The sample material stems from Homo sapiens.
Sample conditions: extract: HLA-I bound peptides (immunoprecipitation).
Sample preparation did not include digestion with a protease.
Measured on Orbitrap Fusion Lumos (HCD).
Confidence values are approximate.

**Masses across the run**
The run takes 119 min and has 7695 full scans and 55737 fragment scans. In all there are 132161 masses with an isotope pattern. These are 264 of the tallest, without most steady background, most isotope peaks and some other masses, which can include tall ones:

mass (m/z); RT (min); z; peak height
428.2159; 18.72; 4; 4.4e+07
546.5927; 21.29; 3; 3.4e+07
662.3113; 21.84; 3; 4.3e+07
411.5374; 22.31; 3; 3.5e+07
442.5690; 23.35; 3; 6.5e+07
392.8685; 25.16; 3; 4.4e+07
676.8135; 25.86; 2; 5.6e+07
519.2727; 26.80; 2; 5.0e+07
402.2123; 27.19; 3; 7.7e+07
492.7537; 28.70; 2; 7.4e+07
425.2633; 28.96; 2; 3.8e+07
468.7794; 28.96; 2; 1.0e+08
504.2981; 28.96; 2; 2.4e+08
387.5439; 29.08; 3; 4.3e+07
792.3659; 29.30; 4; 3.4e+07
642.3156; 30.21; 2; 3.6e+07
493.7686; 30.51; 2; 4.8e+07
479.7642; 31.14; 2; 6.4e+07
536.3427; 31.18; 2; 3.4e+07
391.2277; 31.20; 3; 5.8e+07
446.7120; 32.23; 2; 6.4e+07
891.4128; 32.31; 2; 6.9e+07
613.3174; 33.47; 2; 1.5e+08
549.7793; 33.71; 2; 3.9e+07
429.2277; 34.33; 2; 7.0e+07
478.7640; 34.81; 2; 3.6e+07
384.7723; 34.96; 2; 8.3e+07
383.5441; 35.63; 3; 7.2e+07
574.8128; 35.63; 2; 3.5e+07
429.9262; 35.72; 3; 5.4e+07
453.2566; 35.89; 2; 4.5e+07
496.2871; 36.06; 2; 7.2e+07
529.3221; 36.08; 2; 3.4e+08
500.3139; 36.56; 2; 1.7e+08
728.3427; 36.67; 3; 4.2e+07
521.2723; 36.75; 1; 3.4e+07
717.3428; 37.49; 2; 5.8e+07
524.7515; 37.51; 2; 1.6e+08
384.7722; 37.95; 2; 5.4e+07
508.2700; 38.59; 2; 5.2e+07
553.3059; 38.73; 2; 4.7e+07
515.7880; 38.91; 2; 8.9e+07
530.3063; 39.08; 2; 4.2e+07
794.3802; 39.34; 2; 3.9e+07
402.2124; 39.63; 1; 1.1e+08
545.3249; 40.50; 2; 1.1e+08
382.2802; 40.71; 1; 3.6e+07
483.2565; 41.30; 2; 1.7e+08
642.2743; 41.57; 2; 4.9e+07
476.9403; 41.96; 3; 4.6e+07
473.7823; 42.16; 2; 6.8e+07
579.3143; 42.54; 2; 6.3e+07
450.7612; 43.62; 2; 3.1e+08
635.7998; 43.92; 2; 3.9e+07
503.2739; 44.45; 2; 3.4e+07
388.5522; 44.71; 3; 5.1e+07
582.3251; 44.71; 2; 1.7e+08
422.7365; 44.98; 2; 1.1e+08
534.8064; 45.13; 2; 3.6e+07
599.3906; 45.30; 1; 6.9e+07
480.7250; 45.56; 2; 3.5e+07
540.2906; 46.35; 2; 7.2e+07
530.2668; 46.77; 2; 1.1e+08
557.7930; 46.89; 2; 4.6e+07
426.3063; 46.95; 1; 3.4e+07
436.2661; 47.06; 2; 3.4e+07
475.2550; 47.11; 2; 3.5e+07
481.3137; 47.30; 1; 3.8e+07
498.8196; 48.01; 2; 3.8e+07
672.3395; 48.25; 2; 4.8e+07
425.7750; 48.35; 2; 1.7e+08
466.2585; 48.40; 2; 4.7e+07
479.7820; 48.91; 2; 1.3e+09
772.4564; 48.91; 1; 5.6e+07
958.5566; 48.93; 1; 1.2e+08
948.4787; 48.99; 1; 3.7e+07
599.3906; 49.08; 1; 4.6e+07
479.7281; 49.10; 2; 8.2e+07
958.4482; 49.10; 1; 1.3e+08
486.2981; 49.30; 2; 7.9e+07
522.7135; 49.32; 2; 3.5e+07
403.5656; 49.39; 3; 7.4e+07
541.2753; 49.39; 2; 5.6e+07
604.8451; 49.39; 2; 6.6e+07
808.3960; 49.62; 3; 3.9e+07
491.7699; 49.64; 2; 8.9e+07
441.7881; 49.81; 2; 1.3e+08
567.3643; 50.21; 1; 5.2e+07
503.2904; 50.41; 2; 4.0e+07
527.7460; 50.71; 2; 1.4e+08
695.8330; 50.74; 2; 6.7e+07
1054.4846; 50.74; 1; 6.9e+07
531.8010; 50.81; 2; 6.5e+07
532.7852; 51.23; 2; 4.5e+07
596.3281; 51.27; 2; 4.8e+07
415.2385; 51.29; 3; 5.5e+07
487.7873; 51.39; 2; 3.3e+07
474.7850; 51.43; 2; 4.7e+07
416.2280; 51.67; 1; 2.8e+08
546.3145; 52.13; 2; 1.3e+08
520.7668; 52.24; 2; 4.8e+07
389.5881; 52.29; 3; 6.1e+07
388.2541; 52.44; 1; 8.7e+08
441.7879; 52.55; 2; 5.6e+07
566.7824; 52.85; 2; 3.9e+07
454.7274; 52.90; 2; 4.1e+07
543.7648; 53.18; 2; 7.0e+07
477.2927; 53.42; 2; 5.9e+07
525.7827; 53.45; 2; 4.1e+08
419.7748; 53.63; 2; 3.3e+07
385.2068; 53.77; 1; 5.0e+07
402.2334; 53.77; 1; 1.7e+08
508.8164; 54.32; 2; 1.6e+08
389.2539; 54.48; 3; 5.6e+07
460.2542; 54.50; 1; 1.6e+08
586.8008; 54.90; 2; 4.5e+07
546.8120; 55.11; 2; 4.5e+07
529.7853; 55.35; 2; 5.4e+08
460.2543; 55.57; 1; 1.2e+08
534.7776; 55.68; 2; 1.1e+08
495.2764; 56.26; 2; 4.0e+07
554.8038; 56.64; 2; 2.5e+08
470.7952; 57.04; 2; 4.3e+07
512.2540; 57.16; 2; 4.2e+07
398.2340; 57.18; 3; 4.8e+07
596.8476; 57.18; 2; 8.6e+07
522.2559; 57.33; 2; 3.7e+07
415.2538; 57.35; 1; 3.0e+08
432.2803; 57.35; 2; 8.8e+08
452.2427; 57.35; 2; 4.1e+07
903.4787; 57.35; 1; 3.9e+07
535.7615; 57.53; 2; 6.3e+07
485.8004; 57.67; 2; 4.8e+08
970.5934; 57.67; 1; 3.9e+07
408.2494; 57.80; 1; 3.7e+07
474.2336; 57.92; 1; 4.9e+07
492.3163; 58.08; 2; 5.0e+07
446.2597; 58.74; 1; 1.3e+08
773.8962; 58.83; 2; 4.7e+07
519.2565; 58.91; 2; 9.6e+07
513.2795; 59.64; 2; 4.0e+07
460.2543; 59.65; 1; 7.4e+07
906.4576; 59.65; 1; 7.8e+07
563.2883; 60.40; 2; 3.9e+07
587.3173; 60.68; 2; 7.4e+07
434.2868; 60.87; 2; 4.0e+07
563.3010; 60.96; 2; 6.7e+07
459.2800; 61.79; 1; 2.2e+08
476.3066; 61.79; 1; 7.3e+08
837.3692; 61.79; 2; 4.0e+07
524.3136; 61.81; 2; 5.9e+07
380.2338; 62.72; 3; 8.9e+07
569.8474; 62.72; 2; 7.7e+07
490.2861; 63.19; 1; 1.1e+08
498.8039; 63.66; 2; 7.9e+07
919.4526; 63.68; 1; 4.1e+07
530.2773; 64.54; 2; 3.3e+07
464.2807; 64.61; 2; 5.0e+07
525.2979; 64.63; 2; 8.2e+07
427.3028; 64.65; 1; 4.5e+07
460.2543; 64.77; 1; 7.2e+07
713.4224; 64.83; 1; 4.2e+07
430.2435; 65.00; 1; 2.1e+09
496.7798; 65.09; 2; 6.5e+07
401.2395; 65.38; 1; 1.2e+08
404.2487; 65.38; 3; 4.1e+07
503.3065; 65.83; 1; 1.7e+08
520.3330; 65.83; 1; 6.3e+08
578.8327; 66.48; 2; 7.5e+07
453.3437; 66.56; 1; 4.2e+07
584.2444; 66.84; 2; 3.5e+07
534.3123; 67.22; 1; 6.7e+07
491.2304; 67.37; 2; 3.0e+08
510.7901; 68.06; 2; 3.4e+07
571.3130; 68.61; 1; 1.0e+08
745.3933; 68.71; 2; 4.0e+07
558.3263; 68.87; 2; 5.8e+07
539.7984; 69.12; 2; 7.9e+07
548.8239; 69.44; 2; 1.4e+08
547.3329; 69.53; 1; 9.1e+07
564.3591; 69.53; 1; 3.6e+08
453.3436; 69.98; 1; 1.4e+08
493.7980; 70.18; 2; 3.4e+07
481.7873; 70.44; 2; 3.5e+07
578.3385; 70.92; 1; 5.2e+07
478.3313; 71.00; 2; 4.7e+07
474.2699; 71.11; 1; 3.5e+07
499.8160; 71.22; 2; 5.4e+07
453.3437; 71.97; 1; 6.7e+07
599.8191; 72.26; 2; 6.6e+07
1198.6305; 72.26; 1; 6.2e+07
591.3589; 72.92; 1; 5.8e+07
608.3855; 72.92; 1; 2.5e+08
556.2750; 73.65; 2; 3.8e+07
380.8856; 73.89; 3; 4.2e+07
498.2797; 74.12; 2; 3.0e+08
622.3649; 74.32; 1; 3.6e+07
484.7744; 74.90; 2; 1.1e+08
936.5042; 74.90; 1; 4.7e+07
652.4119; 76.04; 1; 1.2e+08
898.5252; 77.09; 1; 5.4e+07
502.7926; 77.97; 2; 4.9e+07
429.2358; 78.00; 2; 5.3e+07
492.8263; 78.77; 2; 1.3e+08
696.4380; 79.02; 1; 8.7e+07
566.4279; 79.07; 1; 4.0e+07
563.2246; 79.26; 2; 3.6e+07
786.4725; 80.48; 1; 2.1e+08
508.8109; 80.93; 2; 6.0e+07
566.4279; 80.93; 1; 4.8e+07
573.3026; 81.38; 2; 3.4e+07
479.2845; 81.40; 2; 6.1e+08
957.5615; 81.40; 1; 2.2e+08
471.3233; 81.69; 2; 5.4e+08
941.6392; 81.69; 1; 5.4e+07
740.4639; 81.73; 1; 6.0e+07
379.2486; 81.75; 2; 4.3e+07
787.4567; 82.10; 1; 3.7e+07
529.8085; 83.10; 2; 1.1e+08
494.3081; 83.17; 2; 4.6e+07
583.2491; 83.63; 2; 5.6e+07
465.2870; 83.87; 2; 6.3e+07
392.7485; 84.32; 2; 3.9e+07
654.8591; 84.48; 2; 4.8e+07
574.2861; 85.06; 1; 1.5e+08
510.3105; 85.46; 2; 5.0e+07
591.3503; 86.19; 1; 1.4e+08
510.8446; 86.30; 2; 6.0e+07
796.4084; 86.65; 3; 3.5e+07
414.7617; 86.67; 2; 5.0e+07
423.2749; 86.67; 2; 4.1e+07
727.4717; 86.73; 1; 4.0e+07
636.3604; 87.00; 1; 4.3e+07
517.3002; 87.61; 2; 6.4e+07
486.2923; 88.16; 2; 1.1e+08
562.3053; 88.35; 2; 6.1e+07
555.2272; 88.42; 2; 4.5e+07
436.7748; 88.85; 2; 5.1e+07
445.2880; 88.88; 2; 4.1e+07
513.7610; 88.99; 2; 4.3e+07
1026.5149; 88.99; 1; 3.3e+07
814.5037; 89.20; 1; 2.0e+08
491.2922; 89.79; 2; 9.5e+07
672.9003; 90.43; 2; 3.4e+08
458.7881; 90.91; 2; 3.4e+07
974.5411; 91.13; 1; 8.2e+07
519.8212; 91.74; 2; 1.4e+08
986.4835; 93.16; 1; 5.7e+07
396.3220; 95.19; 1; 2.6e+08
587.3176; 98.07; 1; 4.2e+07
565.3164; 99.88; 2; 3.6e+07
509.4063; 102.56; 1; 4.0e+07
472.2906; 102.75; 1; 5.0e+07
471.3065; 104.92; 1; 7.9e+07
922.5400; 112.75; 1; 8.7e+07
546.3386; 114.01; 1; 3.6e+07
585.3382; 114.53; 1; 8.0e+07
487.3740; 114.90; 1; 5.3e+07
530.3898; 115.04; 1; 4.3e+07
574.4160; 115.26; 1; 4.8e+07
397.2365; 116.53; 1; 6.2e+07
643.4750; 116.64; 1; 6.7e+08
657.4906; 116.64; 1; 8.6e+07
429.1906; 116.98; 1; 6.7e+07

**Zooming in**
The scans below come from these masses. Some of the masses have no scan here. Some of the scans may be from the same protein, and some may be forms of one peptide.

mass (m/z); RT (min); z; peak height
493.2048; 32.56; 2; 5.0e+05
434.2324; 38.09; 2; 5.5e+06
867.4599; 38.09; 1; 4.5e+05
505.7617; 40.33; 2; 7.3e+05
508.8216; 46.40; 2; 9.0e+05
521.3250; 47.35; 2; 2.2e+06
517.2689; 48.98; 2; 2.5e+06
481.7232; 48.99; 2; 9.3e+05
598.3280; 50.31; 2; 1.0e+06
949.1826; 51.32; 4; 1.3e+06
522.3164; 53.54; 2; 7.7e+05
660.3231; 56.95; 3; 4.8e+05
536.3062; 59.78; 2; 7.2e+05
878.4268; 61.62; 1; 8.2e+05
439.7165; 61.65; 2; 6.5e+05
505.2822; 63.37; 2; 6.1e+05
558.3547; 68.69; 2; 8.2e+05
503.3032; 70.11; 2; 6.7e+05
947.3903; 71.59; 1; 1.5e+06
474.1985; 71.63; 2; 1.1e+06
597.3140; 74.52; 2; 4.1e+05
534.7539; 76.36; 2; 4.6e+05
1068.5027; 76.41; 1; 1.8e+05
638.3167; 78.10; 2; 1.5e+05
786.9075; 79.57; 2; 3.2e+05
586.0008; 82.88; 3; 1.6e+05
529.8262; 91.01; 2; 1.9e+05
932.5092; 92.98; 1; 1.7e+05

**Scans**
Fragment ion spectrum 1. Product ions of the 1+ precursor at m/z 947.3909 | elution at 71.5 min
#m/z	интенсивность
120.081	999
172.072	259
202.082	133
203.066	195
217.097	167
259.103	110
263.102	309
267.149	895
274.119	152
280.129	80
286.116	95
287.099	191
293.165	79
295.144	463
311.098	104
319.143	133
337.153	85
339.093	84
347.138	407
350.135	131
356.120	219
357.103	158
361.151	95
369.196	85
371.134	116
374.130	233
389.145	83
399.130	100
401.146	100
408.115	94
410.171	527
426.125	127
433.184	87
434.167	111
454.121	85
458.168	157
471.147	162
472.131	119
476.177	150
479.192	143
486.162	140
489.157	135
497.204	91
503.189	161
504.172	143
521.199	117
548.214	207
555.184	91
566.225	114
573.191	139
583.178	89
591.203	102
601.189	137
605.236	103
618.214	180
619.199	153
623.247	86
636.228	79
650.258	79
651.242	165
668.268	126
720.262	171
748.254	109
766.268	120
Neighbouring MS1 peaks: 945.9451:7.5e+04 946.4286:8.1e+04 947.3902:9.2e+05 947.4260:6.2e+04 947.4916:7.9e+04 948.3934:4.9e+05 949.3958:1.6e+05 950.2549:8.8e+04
First choice: FFDSNGNF - 99%
Fragment ions:
120.081  imm. F
259.103  internal SNG
267.149  a2
280.129  y2
286.116  internal NGN
295.144  b2
337.153  y3
350.135  internal FDS
374.130  internal DSNG
410.171  b3
433.184  y4-H2O
434.167  y4-NH3
479.192  b4-H2O
497.204  b4
521.199  y5-NH3
636.228  y6-NH3
650.258  b6-H2O
651.242  b6-NH3
668.268  b6

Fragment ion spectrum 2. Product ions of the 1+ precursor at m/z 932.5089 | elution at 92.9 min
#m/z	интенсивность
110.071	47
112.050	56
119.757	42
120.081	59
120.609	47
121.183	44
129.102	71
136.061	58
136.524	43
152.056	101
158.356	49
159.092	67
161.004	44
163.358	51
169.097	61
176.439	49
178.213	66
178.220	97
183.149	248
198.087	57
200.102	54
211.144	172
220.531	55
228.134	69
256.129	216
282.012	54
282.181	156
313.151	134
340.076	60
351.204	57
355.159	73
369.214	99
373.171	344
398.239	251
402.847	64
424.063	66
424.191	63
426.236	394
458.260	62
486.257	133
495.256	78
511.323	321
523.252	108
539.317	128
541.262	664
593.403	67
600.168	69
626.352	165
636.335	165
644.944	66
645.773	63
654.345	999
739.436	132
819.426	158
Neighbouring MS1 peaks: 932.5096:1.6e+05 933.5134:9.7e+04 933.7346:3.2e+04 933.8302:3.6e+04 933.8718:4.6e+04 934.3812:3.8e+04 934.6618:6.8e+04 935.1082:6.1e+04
First choice: LPASGLDIF - 99%
Fragment ions:
120.081  imm. F
183.149  a2
211.144  b2
256.129  internal PAS
282.181  b3
313.151  internal PASG
351.204  b4-H2O
369.214  b4
373.171  internal SGLD
398.239  a5
426.236  b5
511.323  a6
539.317  b6
541.262  internal PASGLD
626.352  a7
636.335  b7-H2O
654.345  b7
819.426  y8

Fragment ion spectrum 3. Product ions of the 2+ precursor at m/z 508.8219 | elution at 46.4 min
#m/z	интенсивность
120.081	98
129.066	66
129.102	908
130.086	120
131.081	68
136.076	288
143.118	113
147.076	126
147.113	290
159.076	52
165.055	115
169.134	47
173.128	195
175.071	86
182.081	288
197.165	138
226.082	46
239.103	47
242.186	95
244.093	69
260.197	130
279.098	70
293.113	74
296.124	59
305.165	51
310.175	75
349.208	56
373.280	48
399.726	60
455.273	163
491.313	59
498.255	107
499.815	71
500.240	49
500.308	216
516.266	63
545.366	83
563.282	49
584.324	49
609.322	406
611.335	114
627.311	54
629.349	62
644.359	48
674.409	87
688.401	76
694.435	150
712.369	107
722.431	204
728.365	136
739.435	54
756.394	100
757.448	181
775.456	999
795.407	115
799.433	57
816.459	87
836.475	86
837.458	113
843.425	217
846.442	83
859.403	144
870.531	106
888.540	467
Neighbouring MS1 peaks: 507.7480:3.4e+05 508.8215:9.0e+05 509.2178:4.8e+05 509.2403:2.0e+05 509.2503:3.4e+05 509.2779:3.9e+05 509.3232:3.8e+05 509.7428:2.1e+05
First choice: KITDSVLLK - 99%
Fragment ions:
129.102  y1-H2O
130.086  y1-NH3
147.113  y1
242.186  b2
260.197  y2
373.280  y3
499.815  precursor-H2O 2+
500.308  precursor-NH3 2+
644.359  b6
674.409  y6
739.435  b7-H2O
757.448  b7
775.456  y7
870.531  b8
888.540  y8

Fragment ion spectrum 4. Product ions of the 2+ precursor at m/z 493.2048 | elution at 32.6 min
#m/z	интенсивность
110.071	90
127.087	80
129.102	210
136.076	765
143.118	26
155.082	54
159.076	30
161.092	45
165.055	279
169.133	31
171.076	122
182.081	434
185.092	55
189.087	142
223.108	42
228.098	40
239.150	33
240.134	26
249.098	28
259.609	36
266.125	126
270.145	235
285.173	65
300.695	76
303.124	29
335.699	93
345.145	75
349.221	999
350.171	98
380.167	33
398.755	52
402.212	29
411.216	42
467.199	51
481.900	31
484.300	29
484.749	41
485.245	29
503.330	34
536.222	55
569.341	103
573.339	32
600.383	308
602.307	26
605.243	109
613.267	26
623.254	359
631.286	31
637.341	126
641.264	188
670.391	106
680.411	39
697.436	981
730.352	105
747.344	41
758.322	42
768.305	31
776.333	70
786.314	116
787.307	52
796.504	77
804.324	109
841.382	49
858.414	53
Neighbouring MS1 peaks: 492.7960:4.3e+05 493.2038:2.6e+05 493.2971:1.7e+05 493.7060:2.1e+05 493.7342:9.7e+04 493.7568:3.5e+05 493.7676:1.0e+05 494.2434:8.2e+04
First choice: HQNSSSYY - 99%
Fragment ions:
110.071  imm. H
136.076  imm. Y
182.081  y1
249.098  b2-NH3
266.125  b2
345.145  y2
380.167  b3
467.199  b4
536.222  b5-H2O
613.267  a6
623.254  b6-H2O
641.264  b6
776.333  a7
786.314  b7-H2O
787.307  b7-NH3
804.324  b7
Further peaks fit a co-eluting peptide: KQVGSHPSF (2+), giving y3 350.171, y6 631.286, b6 637.341, y7 730.352, y8 858.414

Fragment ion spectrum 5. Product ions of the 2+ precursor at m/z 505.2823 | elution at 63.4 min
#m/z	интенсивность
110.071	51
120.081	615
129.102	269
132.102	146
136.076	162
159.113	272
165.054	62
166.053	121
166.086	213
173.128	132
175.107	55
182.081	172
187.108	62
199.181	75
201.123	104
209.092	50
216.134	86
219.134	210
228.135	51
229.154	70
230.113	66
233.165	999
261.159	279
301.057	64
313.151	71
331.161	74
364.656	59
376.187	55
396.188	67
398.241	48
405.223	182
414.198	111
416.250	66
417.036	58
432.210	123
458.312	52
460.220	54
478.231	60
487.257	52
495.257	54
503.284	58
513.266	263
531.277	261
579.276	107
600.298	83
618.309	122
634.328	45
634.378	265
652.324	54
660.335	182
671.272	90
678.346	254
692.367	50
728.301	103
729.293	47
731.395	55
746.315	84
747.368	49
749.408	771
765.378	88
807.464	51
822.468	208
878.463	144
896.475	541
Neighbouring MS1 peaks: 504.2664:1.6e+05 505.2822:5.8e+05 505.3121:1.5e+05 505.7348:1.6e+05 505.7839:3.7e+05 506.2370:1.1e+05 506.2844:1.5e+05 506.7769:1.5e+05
First choice: IFDSKTVSI - 99%
Fragment ions:
120.081  imm. F
132.102  y1
159.113  internal VS-CO
187.108  internal VS
201.123  y2-H2O
216.134  internal SK
219.134  y2
233.165  a2
261.159  b2
313.151  internal DSK-H2O
331.161  internal DSK
376.187  b3
416.250  internal SKTV
432.210  internal DSKT
478.231  internal FDSK
634.378  y6
692.367  b6
731.395  y7-H2O
749.408  y7
878.463  b8
896.475  y8

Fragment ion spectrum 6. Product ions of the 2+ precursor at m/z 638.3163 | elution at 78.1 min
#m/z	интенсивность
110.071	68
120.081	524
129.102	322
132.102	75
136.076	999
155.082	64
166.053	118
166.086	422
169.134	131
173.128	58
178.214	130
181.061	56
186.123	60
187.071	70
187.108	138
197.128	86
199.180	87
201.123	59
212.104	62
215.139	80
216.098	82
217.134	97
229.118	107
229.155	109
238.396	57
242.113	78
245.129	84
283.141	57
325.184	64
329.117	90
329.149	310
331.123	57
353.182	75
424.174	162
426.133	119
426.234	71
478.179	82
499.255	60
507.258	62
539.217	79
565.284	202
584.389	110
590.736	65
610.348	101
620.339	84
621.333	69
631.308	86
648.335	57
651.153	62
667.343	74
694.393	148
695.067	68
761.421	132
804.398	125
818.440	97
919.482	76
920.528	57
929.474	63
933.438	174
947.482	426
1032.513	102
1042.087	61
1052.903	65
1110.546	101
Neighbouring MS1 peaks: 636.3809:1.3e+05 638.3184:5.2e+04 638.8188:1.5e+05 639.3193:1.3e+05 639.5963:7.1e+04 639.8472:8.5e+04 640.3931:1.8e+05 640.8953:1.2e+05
First choice: KLYENLGEYF - 99%
Fragment ions:
120.081  imm. F
136.076  imm. Y
166.086  y1
329.149  y2
620.339  a5
631.308  b5-NH3
648.335  b5
761.421  b6
818.440  b7
919.482  a8
929.474  b8-H2O
947.482  b8
1110.546  b9

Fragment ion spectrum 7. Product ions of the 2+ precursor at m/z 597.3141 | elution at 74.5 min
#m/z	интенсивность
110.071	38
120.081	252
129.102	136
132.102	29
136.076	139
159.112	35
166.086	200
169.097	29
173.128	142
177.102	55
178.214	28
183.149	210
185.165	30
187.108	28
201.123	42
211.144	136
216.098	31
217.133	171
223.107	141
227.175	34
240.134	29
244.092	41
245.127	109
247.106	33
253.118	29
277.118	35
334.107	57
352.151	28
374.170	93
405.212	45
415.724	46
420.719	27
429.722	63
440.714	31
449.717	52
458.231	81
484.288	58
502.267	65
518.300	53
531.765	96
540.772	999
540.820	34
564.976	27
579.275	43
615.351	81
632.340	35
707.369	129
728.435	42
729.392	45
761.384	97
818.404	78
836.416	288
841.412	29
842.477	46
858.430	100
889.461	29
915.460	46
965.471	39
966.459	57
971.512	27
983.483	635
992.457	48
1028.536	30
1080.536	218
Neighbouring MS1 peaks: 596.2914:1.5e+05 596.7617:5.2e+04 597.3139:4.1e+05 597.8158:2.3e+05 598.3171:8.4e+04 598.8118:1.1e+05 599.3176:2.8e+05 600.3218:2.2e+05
First choice: LPFEKINEGF - 99%
Fragment ions:
120.081  imm. F
166.086  y1
183.149  a2
211.144  b2
216.098  internal NE-CO
217.133  internal PF-CO
223.107  y2
244.092  internal NE
245.127  internal PF
277.118  internal FE
352.151  y3
374.170  internal PFE
405.212  internal FEK
502.267  internal PFEK
518.300  internal FEKI
531.765  y9-H2O 2+
540.772  y9 2+
579.275  y5
615.351  b5
707.369  y6
728.435  b6
729.392  internal PFEKIN
818.404  y7-H2O
836.416  y7
842.477  b7
965.471  y8-H2O
966.459  y8-NH3
971.512  b8
983.483  y8
1028.536  b9
1080.536  y9

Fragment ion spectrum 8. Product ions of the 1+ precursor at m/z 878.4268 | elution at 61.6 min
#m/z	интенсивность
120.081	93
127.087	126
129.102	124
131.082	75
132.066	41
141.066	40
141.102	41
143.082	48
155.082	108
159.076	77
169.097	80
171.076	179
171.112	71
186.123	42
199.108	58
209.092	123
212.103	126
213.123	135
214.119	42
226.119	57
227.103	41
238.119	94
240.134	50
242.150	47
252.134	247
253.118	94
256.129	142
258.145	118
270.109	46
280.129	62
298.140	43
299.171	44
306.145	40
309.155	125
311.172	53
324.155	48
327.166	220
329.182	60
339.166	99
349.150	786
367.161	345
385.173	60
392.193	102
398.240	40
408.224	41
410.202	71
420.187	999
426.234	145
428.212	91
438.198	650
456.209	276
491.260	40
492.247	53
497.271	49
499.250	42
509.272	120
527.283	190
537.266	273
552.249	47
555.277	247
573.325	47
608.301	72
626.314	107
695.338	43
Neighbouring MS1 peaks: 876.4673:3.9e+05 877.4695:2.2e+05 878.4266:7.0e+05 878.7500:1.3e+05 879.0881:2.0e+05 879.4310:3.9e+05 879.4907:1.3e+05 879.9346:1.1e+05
First choice: EPASAVASF - 99%
Fragment ions:
120.081  imm. F
199.108  a2
227.103  b2
238.119  internal PAS-H2O
240.134  internal SAV-H2O
242.150  internal AVA
253.118  y2
256.129  internal PAS
258.145  internal SAV
298.140  b3
306.145  y3-H2O
324.155  y3
327.166  internal PASA
329.182  internal ASAV
367.161  b4-H2O
385.173  b4
426.234  internal PASAV
428.212  a5
438.198  b5-H2O
456.209  b5
497.271  internal PASAVA
527.283  a6
537.266  b6-H2O
555.277  b6
608.301  b7-H2O
626.314  b7
695.338  b8-H2O

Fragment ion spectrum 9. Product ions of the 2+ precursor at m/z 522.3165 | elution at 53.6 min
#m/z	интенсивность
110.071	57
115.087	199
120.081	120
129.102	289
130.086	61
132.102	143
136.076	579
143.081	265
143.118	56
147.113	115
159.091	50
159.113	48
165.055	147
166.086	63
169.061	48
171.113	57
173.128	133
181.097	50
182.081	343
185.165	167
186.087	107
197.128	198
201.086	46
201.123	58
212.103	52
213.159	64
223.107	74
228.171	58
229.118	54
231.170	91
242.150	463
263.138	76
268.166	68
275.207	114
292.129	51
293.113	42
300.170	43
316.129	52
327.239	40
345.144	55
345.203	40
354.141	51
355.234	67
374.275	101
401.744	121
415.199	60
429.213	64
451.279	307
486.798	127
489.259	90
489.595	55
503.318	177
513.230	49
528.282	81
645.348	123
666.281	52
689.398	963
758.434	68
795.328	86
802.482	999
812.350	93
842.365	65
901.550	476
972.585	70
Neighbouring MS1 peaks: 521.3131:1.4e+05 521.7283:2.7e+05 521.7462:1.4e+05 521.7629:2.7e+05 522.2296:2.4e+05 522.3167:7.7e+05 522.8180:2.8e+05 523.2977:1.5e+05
First choice: AAVLWEVKK - 99%
Fragment ions:
115.087  a2
129.102  y1-H2O
130.086  y1-NH3
143.081  b2
143.118  internal AV-CO
147.113  y1
159.091  imm. W
171.113  internal AV
185.165  internal VL-CO
201.123  internal EV-CO
213.159  internal VL
228.171  internal VK
229.118  internal EV
242.150  b3
275.207  y2
300.170  internal LW
316.129  internal WE
327.239  a4
345.203  y5 2+
355.234  b4
374.275  y3
401.744  y6 2+
415.199  internal WEV
429.213  internal LWE
451.279  y7 2+
486.798  y8 2+
503.318  y4
528.282  internal VLWE
689.398  y5
802.482  y6
901.550  y7
972.585  y8

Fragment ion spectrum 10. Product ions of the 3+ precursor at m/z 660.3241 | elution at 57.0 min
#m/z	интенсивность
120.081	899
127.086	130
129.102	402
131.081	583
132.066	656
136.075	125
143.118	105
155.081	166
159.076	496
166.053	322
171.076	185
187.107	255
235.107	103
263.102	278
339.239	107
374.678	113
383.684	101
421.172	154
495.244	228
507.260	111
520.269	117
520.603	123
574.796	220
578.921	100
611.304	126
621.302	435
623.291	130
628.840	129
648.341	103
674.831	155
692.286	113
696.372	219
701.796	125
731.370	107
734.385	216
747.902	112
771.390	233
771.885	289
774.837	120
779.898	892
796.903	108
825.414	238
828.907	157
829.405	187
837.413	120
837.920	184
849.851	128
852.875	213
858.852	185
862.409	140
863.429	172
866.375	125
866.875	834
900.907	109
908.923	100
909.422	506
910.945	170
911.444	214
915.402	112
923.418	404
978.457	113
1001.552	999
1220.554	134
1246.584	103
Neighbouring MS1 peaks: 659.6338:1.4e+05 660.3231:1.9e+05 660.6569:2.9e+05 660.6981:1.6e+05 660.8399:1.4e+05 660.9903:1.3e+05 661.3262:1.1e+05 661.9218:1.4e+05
First choice: SAFDPLKNQDEINKNVM(ox) - 99%
Fragment ions:
120.081  imm. F
131.081  a2
159.076  b2
166.053  y1
339.239  internal PLK
421.172  b4
507.260  y4
621.302  y5
623.291  b11 2+
674.831  y11 2+
696.372  internal PLKNQD
731.370  y12 2+
734.385  y6
747.902  y13-CH4SO 2+
771.390  y13-NH3 2+
771.885  y13-NH3 2+ isotope
779.898  y13 2+
837.413  y14 2+
837.920  y14 2+ isotope
863.429  y7
910.945  y15 2+
911.444  y15 2+ isotope
978.457  y8
1220.554  y10

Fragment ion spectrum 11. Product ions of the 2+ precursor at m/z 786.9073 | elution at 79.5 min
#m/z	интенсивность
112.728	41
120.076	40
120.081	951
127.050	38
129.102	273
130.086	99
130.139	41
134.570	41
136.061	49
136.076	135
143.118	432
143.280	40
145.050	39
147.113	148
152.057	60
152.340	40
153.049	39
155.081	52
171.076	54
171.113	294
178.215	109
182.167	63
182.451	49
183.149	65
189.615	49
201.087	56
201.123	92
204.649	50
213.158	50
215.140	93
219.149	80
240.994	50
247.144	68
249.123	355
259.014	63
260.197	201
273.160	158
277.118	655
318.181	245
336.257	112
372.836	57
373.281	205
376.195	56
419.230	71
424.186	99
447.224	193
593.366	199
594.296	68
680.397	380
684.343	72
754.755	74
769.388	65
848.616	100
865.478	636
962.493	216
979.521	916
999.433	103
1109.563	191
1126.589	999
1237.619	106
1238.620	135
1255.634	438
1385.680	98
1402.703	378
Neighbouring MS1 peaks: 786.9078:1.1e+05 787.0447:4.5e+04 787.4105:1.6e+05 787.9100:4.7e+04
First choice: AVFEFNGQSGYLLK - 99%
Fragment ions:
120.081  imm. F
129.102  y1-H2O
130.086  y1-NH3
136.076  imm. Y
143.118  a2
147.113  y1
171.113  b2
219.149  internal VF-CO
247.144  internal VF
249.123  internal FE-CO
260.197  y2
277.118  internal FE
318.181  b3
373.281  y3
419.230  a4
424.186  internal FEF
447.224  b4
593.366  y5
594.296  b5
680.397  y6
865.478  y8
962.493  y9-NH3
979.521  y9
1109.563  y10-NH3
1126.589  y10
1237.619  y11-H2O
1238.620  y11-H2O isotope
1255.634  y11
1385.680  y12-NH3
1402.703  y12

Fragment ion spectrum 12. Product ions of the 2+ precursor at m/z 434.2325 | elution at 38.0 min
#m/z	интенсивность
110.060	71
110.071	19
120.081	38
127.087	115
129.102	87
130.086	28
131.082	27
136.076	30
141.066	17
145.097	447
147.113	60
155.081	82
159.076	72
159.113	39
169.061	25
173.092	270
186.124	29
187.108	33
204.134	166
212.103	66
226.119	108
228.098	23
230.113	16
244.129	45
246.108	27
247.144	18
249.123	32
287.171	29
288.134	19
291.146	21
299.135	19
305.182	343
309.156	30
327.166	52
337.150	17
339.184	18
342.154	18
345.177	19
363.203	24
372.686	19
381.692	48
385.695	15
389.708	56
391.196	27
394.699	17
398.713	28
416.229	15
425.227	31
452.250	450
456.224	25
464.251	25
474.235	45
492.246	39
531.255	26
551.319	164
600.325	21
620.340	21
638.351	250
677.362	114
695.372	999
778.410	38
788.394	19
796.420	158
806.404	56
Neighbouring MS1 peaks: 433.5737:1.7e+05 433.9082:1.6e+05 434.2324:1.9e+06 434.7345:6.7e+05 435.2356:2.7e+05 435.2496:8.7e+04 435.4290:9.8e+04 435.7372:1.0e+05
First choice: ATGSVFTGK - 99%
Fragment ions:
120.081  imm. F
129.102  y1-H2O
130.086  y1-NH3
131.082  internal TG-CO
141.066  internal TG-H2O
145.097  a2
147.113  y1
155.081  b2-H2O
159.076  internal TG
173.092  b2
186.124  y2-H2O
187.108  y2-NH3
204.134  y2
212.103  b3-H2O
226.119  internal GSV-H2O
228.098  internal TGS-H2O
230.113  b3
244.129  internal GSV
246.108  internal TGS
247.144  internal VF
249.123  internal FT
287.171  y3-H2O
299.135  b4-H2O
305.182  y3
339.184  y7-H2O 2+
345.177  internal TGSV
389.708  y8-H2O 2+
391.196  internal GSVF
398.713  y8 2+
425.227  precursor-H2O 2+
452.250  y4
551.319  y5
620.340  y6-H2O
638.351  y6
677.362  y7-H2O
695.372  y7
778.410  y8-H2O
796.420  y8

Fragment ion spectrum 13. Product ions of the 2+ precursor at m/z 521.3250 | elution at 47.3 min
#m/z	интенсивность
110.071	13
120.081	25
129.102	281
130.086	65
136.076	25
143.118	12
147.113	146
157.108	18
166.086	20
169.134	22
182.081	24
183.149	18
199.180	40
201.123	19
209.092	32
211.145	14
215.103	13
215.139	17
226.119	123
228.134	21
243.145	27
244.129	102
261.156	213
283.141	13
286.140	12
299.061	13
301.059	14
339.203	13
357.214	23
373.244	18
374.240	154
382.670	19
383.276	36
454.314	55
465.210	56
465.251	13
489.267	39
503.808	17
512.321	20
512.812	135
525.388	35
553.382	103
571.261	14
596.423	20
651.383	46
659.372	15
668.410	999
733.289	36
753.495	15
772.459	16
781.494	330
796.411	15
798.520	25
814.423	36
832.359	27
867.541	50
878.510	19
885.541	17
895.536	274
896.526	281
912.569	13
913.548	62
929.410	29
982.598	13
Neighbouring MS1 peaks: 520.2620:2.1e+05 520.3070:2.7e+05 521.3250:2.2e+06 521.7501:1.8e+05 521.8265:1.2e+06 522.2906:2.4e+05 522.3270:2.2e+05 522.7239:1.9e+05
First choice: RIIAVDINK - 99%
Fragment ions:
129.102  y1-H2O
130.086  y1-NH3
147.113  y1
215.103  internal VD
228.134  internal IN
243.145  y2-H2O
244.129  y2-NH3
261.156  y2
286.140  internal AVD
357.214  y3-NH3
374.240  y3
383.276  b3
454.314  b4
489.267  y4
512.321  precursor-H2O 2+
512.812  precursor-NH3 2+
525.388  a5
553.382  b5
651.383  b6-NH3
659.372  y6
668.410  b6
753.495  a7
772.459  y7
781.494  b7
867.541  a8
878.510  b8-NH3
885.541  y8
895.536  b8

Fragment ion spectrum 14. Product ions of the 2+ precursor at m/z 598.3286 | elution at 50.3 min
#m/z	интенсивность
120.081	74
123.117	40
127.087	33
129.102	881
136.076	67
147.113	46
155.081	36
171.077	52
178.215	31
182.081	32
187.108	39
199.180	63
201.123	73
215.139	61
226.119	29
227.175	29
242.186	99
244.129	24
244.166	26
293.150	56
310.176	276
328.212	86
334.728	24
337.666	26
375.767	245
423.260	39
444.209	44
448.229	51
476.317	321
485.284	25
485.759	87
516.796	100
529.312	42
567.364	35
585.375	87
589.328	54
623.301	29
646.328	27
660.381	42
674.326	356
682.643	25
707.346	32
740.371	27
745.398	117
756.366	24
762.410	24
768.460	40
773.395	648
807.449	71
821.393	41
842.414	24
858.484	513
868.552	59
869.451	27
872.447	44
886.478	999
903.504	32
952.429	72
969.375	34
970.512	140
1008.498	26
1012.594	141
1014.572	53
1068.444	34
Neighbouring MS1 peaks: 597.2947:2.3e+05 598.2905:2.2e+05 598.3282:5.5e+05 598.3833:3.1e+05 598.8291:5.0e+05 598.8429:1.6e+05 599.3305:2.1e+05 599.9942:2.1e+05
First choice: RQYPEVIKY - 99%
Fragment ions:
136.076  imm. Y
182.081  y1
293.150  y2-NH3
310.176  y2
337.666  b5 2+
423.260  y3
448.229  b3
646.328  a5
674.326  b5
745.398  a6
756.366  b6-NH3
773.395  b6
858.484  a7
869.451  b7-NH3
886.478  b7
1014.572  b8

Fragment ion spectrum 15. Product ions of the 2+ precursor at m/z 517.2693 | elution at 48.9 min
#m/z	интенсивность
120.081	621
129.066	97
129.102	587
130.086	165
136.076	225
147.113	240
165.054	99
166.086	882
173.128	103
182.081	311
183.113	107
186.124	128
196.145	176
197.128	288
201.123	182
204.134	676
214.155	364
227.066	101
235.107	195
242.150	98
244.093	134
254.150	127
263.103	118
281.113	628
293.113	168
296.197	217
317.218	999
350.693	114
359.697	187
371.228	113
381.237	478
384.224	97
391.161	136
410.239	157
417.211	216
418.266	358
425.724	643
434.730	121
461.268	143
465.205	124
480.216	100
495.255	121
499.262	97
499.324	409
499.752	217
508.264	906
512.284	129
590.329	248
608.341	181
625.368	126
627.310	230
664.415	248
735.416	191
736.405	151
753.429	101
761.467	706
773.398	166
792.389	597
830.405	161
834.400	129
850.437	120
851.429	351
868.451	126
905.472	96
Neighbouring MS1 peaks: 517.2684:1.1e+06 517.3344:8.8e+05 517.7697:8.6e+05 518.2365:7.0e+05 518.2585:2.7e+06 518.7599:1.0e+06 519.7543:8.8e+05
First choice: QIKGPTQDF - 99%
Fragment ions:
120.081  imm. F
166.086  y1
186.124  internal KG
214.155  a2
242.150  b2
244.093  internal QD
254.150  b5-NH3 2+
263.103  y2-H2O
281.113  y2
384.224  internal KGPT
391.161  y3-H2O
410.239  b4-NH3
425.724  b8-H2O 2+
434.730  b8 2+
508.264  precursor-H2O 2+
608.341  b6-NH3
625.368  b6
735.416  b7-H2O
736.405  b7-NH3
753.429  b7
792.389  y7
850.437  b8-H2O
851.429  b8-NH3
868.451  b8
905.472  y8

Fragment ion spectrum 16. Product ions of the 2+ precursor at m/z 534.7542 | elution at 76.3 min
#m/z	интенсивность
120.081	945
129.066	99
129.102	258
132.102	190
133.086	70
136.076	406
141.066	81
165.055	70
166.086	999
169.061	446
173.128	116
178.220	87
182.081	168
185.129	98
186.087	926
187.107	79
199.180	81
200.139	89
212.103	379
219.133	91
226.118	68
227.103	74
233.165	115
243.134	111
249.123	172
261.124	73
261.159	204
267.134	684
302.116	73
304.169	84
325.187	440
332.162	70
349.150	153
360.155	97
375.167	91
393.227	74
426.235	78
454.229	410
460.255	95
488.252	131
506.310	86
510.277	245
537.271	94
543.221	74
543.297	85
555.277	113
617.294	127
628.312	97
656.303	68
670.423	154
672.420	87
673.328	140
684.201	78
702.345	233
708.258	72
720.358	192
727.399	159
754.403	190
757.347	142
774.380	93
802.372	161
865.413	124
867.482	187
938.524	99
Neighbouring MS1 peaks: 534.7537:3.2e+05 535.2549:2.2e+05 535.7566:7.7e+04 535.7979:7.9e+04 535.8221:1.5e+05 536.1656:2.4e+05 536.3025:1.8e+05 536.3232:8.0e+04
First choice: GQYPNLETF - 99%
Fragment ions:
120.081  imm. F
136.076  imm. Y
166.086  y1
169.061  b2-NH3
186.087  b2
212.103  internal PN
243.134  internal LE
249.123  y2-H2O
261.124  internal YP
267.134  y2
325.187  internal PNL
349.150  b3
375.167  internal YPN
454.229  internal PNLE
488.252  internal YPNL
543.221  b5-NH3
555.277  internal PNLET
656.303  b6-NH3
673.328  b6
702.345  y6-H2O
720.358  y6
774.380  a7
802.372  b7
865.413  y7-H2O

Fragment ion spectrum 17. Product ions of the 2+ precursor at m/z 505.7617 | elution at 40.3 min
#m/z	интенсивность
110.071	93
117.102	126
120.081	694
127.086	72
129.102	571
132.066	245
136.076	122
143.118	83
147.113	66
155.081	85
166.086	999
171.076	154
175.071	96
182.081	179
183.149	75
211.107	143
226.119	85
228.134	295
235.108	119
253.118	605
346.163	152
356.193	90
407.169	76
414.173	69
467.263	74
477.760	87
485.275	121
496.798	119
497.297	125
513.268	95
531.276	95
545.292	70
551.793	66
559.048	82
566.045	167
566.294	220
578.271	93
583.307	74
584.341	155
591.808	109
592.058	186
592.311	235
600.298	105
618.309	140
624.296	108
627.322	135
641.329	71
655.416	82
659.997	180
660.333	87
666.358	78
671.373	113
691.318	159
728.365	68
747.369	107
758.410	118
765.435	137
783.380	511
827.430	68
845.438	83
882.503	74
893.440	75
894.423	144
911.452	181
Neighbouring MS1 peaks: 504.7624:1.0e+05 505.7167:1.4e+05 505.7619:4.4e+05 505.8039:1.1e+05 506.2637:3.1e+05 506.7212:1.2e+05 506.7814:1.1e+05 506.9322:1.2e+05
First choice: VQKEVSSSF - 99%
Fragment ions:
120.081  imm. F
166.086  y1
175.071  internal SS
211.107  b2-NH3
228.134  b2
235.108  y2-H2O
253.118  y2
467.263  b4-H2O
485.275  b4
584.341  b5
671.373  b6
758.410  b7
827.430  b8-H2O
845.438  b8
893.440  y8-H2O
894.423  y8-NH3
911.452  y8

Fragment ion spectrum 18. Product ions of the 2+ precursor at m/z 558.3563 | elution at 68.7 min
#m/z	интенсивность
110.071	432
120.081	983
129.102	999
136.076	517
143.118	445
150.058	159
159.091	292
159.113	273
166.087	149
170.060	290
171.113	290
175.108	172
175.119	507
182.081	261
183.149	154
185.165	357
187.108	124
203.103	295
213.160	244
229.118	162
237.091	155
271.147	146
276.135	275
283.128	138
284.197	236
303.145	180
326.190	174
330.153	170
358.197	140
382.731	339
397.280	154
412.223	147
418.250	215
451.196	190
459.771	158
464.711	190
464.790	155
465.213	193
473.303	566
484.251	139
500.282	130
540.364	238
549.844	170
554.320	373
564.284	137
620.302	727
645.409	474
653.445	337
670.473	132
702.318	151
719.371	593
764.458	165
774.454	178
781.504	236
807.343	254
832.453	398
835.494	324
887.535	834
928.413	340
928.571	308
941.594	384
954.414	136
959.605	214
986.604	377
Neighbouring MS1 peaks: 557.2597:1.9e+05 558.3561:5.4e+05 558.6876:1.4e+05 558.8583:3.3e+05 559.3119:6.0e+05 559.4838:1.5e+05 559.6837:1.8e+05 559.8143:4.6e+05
First choice: AVFQIILRR - 90%
Fragment ions:
120.081  imm. F
143.118  a2
171.113  b2
175.119  y1
464.790  y7-NH3 2+
473.303  y7 2+
540.364  y4-NH3
549.844  precursor-NH3 2+
653.445  y5-NH3
670.473  y5
781.504  y6-NH3
928.571  y7-NH3
941.594  b8

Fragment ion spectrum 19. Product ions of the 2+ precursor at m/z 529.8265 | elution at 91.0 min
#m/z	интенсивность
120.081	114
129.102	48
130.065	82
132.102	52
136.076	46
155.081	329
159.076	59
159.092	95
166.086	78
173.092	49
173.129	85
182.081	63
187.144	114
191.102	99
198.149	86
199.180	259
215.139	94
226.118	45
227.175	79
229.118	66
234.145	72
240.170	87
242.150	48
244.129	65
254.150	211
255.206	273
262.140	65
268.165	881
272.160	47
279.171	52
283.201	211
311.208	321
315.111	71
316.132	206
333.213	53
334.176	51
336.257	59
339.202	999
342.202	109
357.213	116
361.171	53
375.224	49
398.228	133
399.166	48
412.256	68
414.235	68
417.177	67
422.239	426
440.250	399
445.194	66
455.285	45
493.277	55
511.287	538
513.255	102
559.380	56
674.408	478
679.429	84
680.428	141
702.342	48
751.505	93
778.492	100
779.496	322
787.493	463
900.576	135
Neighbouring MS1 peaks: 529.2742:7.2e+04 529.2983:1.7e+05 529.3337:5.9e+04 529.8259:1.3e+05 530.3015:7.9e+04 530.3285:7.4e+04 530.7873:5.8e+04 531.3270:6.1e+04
First choice: ASLIDLLVSK - 99%
Fragment ions:
129.102  y1-H2O
159.076  b2
234.145  y2
254.150  b3-H2O
272.160  b3
333.213  y3
559.380  y5
674.408  y6
787.493  y7
900.576  y8

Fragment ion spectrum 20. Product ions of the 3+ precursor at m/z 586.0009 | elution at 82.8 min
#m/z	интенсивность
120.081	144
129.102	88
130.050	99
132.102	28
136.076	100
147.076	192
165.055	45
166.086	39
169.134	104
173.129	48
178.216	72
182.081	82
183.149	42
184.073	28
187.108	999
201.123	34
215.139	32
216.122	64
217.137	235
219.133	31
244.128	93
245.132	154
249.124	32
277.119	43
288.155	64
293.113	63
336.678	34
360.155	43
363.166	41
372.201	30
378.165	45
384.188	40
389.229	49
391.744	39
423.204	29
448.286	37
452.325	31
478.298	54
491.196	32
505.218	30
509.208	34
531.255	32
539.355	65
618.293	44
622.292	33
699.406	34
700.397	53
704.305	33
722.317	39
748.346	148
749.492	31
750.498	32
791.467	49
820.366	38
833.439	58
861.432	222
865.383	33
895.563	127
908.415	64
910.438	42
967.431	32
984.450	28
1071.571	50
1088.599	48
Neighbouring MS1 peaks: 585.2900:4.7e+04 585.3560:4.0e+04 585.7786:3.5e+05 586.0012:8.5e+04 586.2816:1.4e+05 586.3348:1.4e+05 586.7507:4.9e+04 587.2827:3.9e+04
First choice: MESRIMIPLKISPLQ - 90%
Fragment ions:
130.050  y1-NH3
147.076  y1
448.286  y8 2+
700.397  b12 2+
748.346  b6
833.439  a7
861.432  b7
895.563  y8
1071.571  b9

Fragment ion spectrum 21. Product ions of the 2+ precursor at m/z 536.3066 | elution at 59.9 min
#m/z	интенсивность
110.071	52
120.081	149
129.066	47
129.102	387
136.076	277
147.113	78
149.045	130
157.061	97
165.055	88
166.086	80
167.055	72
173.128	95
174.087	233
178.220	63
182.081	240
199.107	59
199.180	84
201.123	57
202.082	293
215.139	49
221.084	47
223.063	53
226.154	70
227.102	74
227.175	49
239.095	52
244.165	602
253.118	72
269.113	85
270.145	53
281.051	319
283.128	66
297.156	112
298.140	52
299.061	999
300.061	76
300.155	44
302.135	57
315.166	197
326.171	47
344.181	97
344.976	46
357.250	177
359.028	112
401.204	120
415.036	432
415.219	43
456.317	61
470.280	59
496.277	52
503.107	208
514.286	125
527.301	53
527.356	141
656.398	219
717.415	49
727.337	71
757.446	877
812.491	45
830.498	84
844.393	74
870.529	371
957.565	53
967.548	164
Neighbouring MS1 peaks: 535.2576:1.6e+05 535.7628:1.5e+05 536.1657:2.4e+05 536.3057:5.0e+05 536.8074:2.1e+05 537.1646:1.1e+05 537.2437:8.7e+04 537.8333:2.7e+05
First choice: NSLTEAVLPK - 99%
Fragment ions:
129.102  y1-H2O
147.113  y1
174.087  a2
202.082  b2
226.154  y2-H2O
244.165  y2
297.156  b3-H2O
298.140  b3-NH3
300.155  internal EAV
302.135  internal TEA
315.166  b3
326.171  internal LTE-H2O
344.181  internal LTE
357.250  y3
401.204  internal TEAV
415.219  internal LTEA
456.317  y4
470.280  y9-H2O 2+
527.301  precursor-H2O 2+
527.356  y5
656.398  y6
757.446  y7
870.529  y8
957.565  y9

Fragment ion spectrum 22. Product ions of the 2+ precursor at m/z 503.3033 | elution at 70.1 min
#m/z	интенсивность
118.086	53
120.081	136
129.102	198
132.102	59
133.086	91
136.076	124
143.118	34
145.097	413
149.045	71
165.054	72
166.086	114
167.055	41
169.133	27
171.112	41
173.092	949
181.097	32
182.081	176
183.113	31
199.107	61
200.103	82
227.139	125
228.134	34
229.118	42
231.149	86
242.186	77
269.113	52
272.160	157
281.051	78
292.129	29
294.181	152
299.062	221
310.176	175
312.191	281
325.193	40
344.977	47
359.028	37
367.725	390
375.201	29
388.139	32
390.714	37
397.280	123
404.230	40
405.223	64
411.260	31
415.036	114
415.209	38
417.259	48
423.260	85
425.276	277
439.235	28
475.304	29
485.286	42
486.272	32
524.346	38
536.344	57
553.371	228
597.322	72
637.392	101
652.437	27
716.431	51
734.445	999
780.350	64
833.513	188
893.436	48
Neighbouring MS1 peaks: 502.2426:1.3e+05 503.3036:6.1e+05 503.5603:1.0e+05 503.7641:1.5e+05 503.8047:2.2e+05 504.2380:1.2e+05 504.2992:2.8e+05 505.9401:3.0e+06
First choice: TAVPTLLKY - 99%
Fragment ions:
136.076  imm. Y
143.118  internal AV-CO
145.097  a2
171.112  internal AV
173.092  b2
181.097  internal PT-H2O
182.081  y1
199.107  internal PT
242.186  internal LK
272.160  b3
294.181  internal PTL-H2O
310.176  y2
312.191  internal PTL
367.725  y6 2+
411.260  internal VPTL
417.259  y7 2+
423.260  y3
425.276  internal PTLL
536.344  y4
553.371  internal PTLLK
637.392  y5
716.431  y6-H2O
734.445  y6
833.513  y7

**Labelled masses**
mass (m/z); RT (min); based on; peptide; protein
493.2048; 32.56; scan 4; HQNSSSYY; SOX9
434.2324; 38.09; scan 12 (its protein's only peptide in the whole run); ATGSVFTGK; L3HYPDH (rests on one peptide)
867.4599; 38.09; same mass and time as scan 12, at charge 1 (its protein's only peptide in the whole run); ATGSVFTGK; L3HYPDH (rests on one peptide)
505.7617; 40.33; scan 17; VQKEVSSSF; MTCH2
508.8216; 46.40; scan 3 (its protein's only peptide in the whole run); KITDSVLLK; HFM1 (rests on one peptide)
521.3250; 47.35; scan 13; RIIAVDINK; ADH1B (or a close relative)
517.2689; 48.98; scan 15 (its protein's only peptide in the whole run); QIKGPTQDF; PZP (rests on one peptide)
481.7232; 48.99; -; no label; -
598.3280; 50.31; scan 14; RQYPEVIKY; BAZ2B
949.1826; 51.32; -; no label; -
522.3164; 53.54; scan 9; AAVLWEVKK; ADH1B
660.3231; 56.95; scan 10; SAFDPLKNQDEINKNVM(ox); TFG
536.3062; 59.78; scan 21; NSLTEAVLPK; NIPSNAP1
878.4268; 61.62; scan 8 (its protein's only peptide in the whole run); EPASAVASF; PGAP3 (rests on one peptide)
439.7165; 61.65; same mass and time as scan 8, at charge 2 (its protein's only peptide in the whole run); EPASAVASF; PGAP3 (rests on one peptide)
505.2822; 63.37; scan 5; IFDSKTVSI; DIAPH2
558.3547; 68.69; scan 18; AVFQIILRR; KIF2A
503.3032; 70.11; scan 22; TAVPTLLKY; TXNDC17
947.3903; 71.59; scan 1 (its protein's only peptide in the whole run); FFDSNGNF; NGRN (rests on one peptide)
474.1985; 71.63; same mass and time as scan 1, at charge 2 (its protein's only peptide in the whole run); FFDSNGNF; NGRN (rests on one peptide)
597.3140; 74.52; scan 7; LPFEKINEGF; ADH1B (or a close relative)
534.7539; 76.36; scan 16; GQYPNLETF; BAZ2B
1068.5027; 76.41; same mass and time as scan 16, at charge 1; GQYPNLETF; BAZ2B
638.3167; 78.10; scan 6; KLYENLGEYF; DIAPH2
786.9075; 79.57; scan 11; AVFEFNGQSGYLLK; PLCB2
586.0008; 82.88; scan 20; MESRIMIPLKISPLQ; NIPSNAP1
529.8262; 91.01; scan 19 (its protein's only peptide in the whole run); ASLIDLLVSK; ANKRD27 (rests on one peptide)
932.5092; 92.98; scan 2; LPASGLDIF; SEC11C

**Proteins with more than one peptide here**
- Scans 5 and 6: 2 peptides of Protein diaphanous homolog 2 (DIAPH2, O60879). These scans cover residues 970-988 of its 1101 residues.
- Scans 7, 9 and 13: 3 peptides of All-trans-retinol dehydrogenase [NAD(+)] ADH1B (ADH1B, P00325). These scans cover residues 12-20, 219-227 and 351-360 of its 375 residues. 2 of the peptides could also come from a close relative.
- Scans 14 and 16: 2 peptides of Bromodomain adjacent to zinc finger domain protein 2B (BAZ2B, Q9UIF8). These scans cover residues 781-789 and 2117-2125 of its 2168 residues.
- Scans 20 and 21: 2 peptides of Protein NipSnap homolog 1 (NIPSNAP1, Q9BPW8). These scans cover residues 88-97 and 270-284 of its 284 residues.